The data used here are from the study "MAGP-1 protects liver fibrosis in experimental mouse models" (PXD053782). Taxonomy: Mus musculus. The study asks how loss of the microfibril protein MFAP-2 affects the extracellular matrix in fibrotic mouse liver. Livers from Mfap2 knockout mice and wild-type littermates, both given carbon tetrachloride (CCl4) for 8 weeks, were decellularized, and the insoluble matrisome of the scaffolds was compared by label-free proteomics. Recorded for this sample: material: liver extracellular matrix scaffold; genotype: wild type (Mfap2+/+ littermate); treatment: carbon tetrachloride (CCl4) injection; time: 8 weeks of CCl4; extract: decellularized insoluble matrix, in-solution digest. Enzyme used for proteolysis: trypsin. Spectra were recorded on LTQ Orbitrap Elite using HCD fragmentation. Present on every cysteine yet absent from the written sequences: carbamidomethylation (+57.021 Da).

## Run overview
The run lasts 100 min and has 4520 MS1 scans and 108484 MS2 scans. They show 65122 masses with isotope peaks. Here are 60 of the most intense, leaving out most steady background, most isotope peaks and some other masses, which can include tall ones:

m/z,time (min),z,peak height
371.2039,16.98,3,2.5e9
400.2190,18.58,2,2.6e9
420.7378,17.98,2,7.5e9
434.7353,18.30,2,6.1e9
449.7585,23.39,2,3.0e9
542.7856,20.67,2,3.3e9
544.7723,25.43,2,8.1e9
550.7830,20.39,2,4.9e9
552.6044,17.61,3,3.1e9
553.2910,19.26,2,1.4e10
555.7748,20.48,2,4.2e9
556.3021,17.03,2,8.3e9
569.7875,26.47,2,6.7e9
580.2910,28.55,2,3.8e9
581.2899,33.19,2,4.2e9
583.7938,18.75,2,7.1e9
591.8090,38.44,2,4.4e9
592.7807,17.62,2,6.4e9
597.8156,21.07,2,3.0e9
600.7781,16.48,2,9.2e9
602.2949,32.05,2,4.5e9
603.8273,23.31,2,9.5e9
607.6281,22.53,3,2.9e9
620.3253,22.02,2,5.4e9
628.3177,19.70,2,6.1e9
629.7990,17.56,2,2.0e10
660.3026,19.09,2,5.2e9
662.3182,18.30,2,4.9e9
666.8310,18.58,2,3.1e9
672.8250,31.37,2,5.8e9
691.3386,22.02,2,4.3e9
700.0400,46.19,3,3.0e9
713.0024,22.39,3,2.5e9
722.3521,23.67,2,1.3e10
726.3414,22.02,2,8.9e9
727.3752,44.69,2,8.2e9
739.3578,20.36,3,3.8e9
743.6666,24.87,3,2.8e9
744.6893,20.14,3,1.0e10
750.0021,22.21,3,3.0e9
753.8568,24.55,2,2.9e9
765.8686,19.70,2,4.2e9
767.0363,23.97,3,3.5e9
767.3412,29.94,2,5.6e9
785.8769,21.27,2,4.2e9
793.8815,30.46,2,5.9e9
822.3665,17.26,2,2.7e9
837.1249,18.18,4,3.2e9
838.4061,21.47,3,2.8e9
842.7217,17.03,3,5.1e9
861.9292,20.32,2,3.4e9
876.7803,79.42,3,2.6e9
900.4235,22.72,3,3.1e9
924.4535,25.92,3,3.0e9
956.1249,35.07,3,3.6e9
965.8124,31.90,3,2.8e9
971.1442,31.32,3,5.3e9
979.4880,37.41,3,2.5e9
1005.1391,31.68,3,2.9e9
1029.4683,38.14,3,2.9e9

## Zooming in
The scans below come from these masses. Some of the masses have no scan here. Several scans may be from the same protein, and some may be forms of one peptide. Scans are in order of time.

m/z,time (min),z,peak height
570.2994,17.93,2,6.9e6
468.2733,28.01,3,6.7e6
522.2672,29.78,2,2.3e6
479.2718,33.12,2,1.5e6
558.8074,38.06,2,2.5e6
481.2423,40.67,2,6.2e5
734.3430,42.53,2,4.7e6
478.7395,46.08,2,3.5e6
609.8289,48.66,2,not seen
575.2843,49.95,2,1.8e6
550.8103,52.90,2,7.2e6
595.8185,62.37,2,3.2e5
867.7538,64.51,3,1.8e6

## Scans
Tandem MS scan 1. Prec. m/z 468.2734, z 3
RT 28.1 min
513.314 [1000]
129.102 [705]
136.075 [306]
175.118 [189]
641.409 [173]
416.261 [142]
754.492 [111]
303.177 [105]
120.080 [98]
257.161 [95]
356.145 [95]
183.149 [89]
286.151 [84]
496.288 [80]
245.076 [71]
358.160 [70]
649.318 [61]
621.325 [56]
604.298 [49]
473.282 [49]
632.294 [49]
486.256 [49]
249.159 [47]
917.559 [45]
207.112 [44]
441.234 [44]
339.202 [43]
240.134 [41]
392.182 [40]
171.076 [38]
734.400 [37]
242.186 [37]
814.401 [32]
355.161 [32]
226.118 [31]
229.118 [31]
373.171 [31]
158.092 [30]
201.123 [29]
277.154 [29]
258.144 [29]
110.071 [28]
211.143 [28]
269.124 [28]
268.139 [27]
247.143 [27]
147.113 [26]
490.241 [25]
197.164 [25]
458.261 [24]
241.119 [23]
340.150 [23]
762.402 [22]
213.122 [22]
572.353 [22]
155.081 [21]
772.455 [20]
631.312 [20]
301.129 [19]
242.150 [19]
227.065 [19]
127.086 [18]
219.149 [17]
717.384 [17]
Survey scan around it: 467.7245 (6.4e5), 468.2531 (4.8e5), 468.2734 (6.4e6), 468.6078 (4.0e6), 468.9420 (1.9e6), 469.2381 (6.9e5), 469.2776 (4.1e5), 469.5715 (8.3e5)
Marked peaks: 175.118 y1 +R; 303.177 y2 +Q; 416.261 y3 +I; 513.314 y4 +P; 257.161 y4++; 641.409 y5 +K; 754.492 y6 +L; 917.559 y7 +Y; 258.144 b2 +KE; 373.171 b3 +D; 486.256 b4 +L; 649.318 b5 +Y; 762.402 b6 +L; 158.092 y1-NH3; 286.151 y2-NH3; 496.288 y4-NH3; 240.134 b2-H2O; 241.119 b2-NH3; 355.161 b3-H2O; 356.145 b3-NH3; 631.312 b5-H2O; 632.294 b5-NH3; 458.261 a4; 621.325 a5; 183.149 internal-PI-CO; 201.123 internal-DL-CO; 211.143 internal-PI; 227.065 internal-ED-H2O; 229.118 internal-DL; 242.150 internal-IQ; 242.186 internal-LK; 245.076 internal-ED; 249.159 internal-LY-CO; 277.154 internal-LY; 339.202 internal-PIQ; 340.150 internal-EDL-H2O; 358.160 internal-EDL; 392.182 internal-DLY; 136.075 imm Y
Possible sequences:
1) KEDLYLKPIQR: near certain, 99%
From: Elongation factor 2 (Eef2, P58252)

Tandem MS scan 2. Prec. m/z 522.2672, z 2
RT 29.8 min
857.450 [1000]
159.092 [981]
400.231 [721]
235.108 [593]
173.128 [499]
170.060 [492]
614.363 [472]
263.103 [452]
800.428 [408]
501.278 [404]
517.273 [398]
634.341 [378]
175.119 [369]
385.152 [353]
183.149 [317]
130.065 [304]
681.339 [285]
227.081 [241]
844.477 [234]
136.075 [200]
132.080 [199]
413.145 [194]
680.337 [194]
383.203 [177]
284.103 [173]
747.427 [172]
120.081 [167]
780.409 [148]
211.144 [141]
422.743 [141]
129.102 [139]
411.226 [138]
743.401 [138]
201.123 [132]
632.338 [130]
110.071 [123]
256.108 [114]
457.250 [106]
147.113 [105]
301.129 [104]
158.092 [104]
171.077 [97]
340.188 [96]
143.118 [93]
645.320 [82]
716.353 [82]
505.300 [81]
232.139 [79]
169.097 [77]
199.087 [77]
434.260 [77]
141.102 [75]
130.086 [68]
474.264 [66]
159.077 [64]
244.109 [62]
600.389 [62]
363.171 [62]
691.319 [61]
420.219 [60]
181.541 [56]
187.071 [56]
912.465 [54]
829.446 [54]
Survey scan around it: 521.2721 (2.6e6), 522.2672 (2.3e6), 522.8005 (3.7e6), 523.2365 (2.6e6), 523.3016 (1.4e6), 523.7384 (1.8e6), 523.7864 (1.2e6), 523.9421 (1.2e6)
Marked peaks: 175.119 y1 +R; 232.139 y2 +G; 400.231 y4 +PA; 501.278 y5 +T; 614.363 y6 +L; 743.401 y7 +E; 800.428 y8 +G; 857.450 y9 +G; 244.109 b2 +WG; 301.129 b3 +G; 158.092 y1-NH3; 383.203 y4-NH3; 420.219 y9-H2O++; 159.092 imm W
Possible sequences:
1) WGGELTPAGR: near certain, 99%
From: Inositol hexakisphosphate and diphosphoinositol-pentakisphosphate kinase 2 (Ppip5k2, Q6ZQB6)
Looks chimeric with: TVPIEAVTSK/2 at m/z 522.80, with 147.113 y1; 201.123 b2; 434.260 y4; 505.300 y5; 634.341 y6; 747.427 y7; 844.477 y8

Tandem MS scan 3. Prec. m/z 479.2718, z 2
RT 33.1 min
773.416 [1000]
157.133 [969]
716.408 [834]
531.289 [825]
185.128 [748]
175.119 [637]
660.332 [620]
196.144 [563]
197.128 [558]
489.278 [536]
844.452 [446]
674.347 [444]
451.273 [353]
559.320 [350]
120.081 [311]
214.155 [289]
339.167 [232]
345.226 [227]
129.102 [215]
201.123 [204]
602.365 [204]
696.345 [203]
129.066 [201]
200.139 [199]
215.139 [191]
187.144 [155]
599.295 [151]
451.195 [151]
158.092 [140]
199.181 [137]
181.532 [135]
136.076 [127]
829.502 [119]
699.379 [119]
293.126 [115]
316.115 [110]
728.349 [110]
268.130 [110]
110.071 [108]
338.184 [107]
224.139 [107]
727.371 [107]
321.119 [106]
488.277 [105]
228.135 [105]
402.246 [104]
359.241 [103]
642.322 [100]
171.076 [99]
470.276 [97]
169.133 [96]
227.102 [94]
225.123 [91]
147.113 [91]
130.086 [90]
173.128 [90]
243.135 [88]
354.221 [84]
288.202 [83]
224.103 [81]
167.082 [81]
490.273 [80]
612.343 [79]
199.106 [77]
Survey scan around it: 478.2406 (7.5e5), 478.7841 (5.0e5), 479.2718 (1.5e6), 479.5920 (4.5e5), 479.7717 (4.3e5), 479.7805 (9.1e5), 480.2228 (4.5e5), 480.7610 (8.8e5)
Marked peaks: 175.119 y1 +R; 345.226 y3 +IG; 531.289 y5 +GE; 660.332 y6 +E; 773.416 y7 +L; 844.452 y8 +A; 185.128 b2 +IA; 158.092 y1-NH3; 642.322 y6-H2O; 157.133 a2; 316.115 internal-EGE
Possible sequences:
1) IALEGEIGR: near certain, 99%
From: Membrane-associated guanylate kinase, WW and PDZ domain-containing protein 3 (Magi3, Q9EQJ9)
Looks chimeric with: QINLSNIR/2 at m/z 479.28, with 288.202 y2; 402.246 y3; 489.278 y4; 602.365 y5; 716.408 y6

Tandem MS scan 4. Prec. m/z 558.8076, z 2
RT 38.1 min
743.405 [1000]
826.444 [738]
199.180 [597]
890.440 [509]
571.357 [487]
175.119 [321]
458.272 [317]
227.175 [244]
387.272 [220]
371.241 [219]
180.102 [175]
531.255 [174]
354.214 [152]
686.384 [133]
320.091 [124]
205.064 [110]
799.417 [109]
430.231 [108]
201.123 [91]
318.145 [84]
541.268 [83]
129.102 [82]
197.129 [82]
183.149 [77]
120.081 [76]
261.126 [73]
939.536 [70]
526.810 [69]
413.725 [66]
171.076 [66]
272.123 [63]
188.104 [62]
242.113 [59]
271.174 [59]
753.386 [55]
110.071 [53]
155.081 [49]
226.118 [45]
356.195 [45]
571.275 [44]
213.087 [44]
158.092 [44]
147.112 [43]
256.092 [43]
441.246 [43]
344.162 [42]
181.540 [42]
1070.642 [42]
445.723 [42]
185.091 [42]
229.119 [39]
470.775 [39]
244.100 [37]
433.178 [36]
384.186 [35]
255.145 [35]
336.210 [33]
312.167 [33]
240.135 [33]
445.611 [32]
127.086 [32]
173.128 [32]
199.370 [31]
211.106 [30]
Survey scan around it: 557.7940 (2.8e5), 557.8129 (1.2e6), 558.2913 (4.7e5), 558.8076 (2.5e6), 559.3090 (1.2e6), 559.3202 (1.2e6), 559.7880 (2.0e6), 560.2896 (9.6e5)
Marked peaks: 175.119 y1 +R; 371.241 y3 +PV; 458.272 y4 +S; 571.357 y5 +L; 686.384 y6 +D; 743.405 y7 +G; 890.440 y8 +M[+15.9949]; 445.723 y8++; 227.175 b2 +LL; 158.092 y1-NH3; 354.214 y3-NH3; 441.246 y4-NH3; 826.444 y8-CH4SO; 413.725 y8-CH4SO++; 199.180 a2; 526.810 prec-CH4SO++; 173.128 internal-LS-CO; 185.091 internal-SP; 197.129 internal-PV; 201.123 internal-LS; 205.064 internal-M[+15.9949]G; 229.119 internal-DL; 261.126 internal-LM[+15.9949]; 320.091 internal-M[+15.9949]GD; 433.178 internal-LM[+15.9949]GD
Possible sequences:
1) LLM[+15.9949]GDLSPVR: near certain, 99%
From: ATP-binding cassette sub-family F member 3 (Abcf3, Q8K268)

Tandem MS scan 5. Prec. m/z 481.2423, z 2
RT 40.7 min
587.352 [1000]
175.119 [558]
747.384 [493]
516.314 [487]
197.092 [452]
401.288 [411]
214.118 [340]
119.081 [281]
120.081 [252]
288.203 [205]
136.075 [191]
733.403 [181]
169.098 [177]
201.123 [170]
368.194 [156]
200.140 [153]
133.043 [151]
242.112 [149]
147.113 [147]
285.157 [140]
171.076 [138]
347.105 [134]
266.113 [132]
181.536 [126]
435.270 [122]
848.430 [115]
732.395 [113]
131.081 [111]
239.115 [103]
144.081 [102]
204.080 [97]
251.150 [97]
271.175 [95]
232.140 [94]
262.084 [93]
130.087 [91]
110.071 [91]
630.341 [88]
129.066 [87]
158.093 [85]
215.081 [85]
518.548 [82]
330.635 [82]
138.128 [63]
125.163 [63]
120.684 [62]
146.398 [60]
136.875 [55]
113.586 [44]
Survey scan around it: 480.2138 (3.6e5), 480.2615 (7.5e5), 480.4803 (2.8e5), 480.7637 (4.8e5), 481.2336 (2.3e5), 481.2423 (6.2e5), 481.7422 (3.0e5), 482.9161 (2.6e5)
Marked peaks: 175.119 y1 +R; 288.203 y2 +L; 401.288 y3 +I; 516.314 y4 +D; 587.352 y5 +A; 747.384 y6 +C; 848.430 y7 +T; 158.093 y1-NH3; 271.175 y2-NH3; 197.092 b2-H2O; 262.084 internal-TC; 133.043 imm C(cam)
Possible sequences:
1) [+42.0106]-ATCADILR: near certain, 99%
From: ATP-binding cassette sub-family F member 3 (Abcf3, Q8K268)

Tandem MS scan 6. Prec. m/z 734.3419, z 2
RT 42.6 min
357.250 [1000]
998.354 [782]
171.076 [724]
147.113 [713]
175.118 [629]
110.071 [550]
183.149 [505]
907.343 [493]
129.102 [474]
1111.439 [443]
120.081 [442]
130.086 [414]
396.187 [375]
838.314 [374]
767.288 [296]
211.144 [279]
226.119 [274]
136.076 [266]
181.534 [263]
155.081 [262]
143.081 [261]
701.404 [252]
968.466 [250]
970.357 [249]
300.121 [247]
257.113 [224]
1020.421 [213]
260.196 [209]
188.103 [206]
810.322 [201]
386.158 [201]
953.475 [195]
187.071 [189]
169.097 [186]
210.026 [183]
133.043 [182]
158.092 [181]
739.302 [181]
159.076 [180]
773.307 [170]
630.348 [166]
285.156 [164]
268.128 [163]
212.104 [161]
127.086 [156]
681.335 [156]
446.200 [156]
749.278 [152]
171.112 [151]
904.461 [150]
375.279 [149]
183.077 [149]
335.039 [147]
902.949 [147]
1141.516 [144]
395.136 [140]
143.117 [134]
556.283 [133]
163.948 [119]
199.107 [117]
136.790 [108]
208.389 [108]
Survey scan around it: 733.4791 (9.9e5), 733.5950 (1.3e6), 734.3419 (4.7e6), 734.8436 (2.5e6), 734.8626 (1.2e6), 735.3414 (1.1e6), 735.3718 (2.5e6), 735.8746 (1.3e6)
Marked peaks: 147.113 y1 +K; 260.196 y2 +I; 357.250 y3 +P; 701.404 y6 +ACI; 953.475 y8 +DH; 257.113 b2 +[+27.9949]-DL; 386.158 b3 +E; 767.288 b6 +EDH; 838.314 b7 +A; 998.354 b8 +C; 1111.439 b9 +I; 129.102 y1-H2O; 130.086 y1-NH3; 749.278 b6-H2O; 810.322 a7; 970.357 a8; 110.071 imm H; 133.043 imm C(cam)
Possible sequences:
1) [+27.9949]-DLEEDHACIPIK: very likely, 85%
From: Elongation factor 2 (Eef2, P58252)

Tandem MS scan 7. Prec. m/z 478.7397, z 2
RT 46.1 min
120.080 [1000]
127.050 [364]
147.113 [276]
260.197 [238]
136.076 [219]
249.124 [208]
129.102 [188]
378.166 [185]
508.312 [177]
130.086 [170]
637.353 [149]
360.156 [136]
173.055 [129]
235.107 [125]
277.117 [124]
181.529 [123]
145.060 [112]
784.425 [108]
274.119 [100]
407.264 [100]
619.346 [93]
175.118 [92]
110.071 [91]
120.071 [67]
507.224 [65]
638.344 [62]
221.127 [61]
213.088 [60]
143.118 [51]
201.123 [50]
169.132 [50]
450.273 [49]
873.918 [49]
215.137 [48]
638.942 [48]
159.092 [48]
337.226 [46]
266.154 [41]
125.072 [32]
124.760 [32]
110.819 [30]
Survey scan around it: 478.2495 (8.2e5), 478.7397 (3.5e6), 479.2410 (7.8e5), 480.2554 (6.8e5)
Marked peaks: 147.113 y1 +K; 260.197 y2 +I; 407.264 y3 +F; 508.312 y4 +T; 637.353 y5 +E; 784.425 y6 +F; 173.055 b2 +GD; 129.102 y1-H2O; 130.086 y1-NH3; 619.346 y5-H2O; 145.060 a2; 221.127 internal-TF-CO; 249.124 internal-TF; 277.117 internal-FE; 360.156 internal-FET-H2O; 378.166 internal-FET; 120.080 imm F
Possible sequences:
1) GDFETFIK: near certain, 99%
From: ATP-binding cassette sub-family F member 3 (Abcf3, Q8K268)

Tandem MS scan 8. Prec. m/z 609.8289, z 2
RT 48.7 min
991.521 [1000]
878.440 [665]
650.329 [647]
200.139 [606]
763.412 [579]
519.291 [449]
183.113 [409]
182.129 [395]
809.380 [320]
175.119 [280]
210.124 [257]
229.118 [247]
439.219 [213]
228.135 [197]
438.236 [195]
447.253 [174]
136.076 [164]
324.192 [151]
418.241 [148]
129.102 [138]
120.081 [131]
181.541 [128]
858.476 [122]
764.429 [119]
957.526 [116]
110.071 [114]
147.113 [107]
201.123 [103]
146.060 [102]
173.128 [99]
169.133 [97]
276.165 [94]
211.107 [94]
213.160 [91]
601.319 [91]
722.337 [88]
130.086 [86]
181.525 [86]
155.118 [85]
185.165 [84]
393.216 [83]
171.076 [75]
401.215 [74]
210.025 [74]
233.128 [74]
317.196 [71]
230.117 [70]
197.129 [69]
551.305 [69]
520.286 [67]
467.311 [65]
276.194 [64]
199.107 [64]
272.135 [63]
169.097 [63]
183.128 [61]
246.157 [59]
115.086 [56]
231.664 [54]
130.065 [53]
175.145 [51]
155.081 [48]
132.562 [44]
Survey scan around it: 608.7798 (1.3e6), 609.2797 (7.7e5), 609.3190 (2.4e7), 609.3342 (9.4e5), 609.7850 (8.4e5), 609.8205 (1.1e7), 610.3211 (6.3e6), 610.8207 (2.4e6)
Marked peaks: 175.119 y1 +R; 246.157 y2 +A; 317.196 y3 +A; 418.241 y4 +T; 519.291 y5 +T; 650.329 y6 +M; 763.412 y7 +L; 878.440 y8 +D; 991.521 y9 +L; 228.135 b2 +QV; 401.215 y4-NH3; 210.124 b2-H2O; 211.107 b2-NH3; 324.192 b3-NH3; 438.236 b4-H2O; 439.219 b4-NH3; 200.139 a2; 601.319 prec-NH3++; 185.165 internal-VL-CO; 201.123 internal-LD-CO; 213.160 internal-VL; 229.118 internal-LD
Possible sequences:
1) QVLDLMTTAAR: near certain, 99%
From: Membrane-associated guanylate kinase, WW and PDZ domain-containing protein 3 (Magi3, Q9EQJ9)

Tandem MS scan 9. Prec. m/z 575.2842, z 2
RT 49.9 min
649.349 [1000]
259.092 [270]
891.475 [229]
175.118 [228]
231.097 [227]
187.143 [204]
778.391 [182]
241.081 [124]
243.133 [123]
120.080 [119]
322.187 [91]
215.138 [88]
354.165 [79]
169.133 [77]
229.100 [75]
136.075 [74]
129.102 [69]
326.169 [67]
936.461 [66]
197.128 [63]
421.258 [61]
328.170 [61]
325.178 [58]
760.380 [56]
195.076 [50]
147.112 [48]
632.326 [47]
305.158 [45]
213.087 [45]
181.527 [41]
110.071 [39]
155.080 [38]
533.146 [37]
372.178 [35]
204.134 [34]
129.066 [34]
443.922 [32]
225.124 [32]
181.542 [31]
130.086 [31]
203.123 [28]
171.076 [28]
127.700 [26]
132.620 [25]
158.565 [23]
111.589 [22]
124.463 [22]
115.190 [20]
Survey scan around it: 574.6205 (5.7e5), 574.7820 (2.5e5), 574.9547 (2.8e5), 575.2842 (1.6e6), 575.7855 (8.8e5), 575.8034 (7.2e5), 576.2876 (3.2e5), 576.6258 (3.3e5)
Marked peaks: 175.118 y1 +R; 322.187 y2 +F; 421.258 y3 +V; 649.349 y5 +PM; 325.178 y5++; 778.391 y6 +E; 891.475 y7 +L; 259.092 b2 +EE; 372.178 b3 +L; 305.158 y2-NH3; 632.326 y5-NH3; 760.380 y6-H2O; 241.081 b2-H2O; 354.165 b3-H2O; 231.097 a2; 215.138 internal-EL-CO; 225.124 internal-EL-H2O; 229.100 internal-PM; 243.133 internal-EL; 328.170 internal-PMV; 120.080 imm F
Possible sequences:
1) EELEPMVFR: near certain, 99%
From: Prolyl endopeptidase (Prep, Q9QUR6)

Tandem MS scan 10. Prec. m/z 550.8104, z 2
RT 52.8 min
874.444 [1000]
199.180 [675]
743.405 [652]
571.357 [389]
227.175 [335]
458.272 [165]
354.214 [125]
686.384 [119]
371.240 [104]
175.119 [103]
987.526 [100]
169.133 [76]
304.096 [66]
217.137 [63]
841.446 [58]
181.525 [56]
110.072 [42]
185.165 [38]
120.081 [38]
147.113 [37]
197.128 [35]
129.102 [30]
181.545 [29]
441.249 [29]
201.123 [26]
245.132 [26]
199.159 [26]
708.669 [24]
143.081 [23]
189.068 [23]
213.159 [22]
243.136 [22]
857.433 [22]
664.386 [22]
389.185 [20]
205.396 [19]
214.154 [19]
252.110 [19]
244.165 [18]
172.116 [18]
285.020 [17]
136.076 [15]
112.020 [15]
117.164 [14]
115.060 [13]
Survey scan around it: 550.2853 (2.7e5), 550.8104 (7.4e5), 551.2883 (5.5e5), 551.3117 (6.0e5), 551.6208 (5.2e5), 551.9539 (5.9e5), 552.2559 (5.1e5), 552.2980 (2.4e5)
Relative to scan 4, the neutral mass is about 15.99 Da lighter. Shared peaks include that scan's b2, y1, y3, y4, y5, y6 and y7. Shifted by that mass: that scan's y8 to 874.444.
Marked peaks: 175.119 y1 +R; 371.240 y3 +PV; 458.272 y4 +S; 571.357 y5 +L; 686.384 y6 +D; 743.405 y7 +G; 874.444 y8 +M; 987.526 y9 +L; 227.175 b2 +LL; 354.214 y3-NH3; 441.249 y4-NH3; 199.180 a2; 169.133 internal-PV-CO; 189.068 internal-MG; 197.128 internal-PV; 201.123 internal-LS; 217.137 internal-LM-CO; 245.132 internal-LM; 304.096 internal-MGD
Possible sequences:
1) LLMGDLSPVR: near certain, 99%
From: ATP-binding cassette sub-family F member 3 (Abcf3, Q8K268)

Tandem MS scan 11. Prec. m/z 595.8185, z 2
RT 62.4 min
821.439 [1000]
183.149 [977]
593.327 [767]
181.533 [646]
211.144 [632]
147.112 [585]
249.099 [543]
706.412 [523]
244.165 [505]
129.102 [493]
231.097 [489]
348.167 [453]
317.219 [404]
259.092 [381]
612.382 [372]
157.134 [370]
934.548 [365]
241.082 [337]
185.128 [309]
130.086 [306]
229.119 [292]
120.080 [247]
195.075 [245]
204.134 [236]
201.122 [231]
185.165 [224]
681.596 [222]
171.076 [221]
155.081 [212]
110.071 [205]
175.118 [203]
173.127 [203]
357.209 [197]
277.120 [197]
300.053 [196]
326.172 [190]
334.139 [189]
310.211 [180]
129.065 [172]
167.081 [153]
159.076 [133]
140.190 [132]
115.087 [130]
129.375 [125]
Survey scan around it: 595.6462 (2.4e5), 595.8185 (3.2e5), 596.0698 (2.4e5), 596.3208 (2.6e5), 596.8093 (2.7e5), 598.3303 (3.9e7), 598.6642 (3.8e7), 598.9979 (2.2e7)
Marked peaks: no assignments
Possible sequences: unassigned

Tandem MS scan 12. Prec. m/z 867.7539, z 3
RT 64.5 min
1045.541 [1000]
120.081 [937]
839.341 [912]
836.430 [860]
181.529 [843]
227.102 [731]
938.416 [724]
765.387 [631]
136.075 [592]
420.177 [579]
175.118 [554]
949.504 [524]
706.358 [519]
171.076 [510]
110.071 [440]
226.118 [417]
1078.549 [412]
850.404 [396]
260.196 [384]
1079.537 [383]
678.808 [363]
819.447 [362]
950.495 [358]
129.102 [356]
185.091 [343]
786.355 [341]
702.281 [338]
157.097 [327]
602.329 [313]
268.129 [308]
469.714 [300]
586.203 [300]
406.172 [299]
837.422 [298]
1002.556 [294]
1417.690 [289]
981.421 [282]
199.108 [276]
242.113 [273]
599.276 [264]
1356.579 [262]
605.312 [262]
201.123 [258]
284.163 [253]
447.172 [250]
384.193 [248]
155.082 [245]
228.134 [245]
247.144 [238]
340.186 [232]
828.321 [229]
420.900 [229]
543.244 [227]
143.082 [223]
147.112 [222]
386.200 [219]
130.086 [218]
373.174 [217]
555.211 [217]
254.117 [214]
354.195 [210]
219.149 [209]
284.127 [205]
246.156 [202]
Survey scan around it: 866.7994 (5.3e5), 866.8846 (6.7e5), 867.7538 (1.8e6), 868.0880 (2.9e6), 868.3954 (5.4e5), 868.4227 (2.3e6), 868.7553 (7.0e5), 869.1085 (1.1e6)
Marked peaks: 147.112 y1 +K; 260.196 y2 +I; 605.312 y5 +TED; 706.358 y6 +T; 819.447 y7 +I; 1045.541 y9 +PE; 1417.690 y13; 950.495 y17++; 555.211 b5; 702.281 b6 +F; 839.341 b7 +H; 420.177 b7++; 938.416 b8 +V; 469.714 b8++; 543.244 b9++ +F; 1356.579 b12 +VGD; 678.808 b12++; 129.102 y1-H2O; 130.086 y1-NH3; 340.186 internal-PEI; 373.174 internal-GDLS; 447.172 internal-TTED; 110.071 imm H; 120.081 imm F
Possible sequences:
1) DTSNHFHVFVGDLSPEITTEDIK: near certain, 99%
From: Nucleolysin TIAR (Tial1, P70318)

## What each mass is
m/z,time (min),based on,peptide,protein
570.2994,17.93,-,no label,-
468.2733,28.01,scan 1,KEDLYLKPIQR,Eef2
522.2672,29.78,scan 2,WGGELTPAGR,Ppip5k2
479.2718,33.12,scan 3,IALEGEIGR,Magi3
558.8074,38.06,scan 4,LLM[+15.9949]GDLSPVR,Abcf3
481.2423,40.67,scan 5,[+42.0106]-ATCADILR,Abcf3
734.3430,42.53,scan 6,[+27.9949]-DLEEDHACIPIK,Eef2
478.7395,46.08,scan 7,GDFETFIK,Abcf3
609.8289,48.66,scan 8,QVLDLMTTAAR,Magi3
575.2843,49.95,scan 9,EELEPMVFR,Prep
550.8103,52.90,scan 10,LLMGDLSPVR,Abcf3
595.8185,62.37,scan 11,no label,-
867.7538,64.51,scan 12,DTSNHFHVFVGDLSPEITTEDIK,Tial1

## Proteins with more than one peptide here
- Scans 1 and 6: 2 peptides of Elongation factor 2 (Eef2, P58252). These scans cover residues 439-449 and 560-571 of its 858 residues.
- Scans 3 and 8: 2 peptides of Membrane-associated guanylate kinase, WW and PDZ domain-containing protein 3 (Magi3, Q9EQJ9). These scans cover residues 791-801 and 975-983 of its 1476 residues.
- Scans 4, 5, 7 and 10: 3 peptides of ATP-binding cassette sub-family F member 3 (Abcf3, Q8K268). These scans cover residues 2-9, 407-414 and 537-546 of its 709 residues.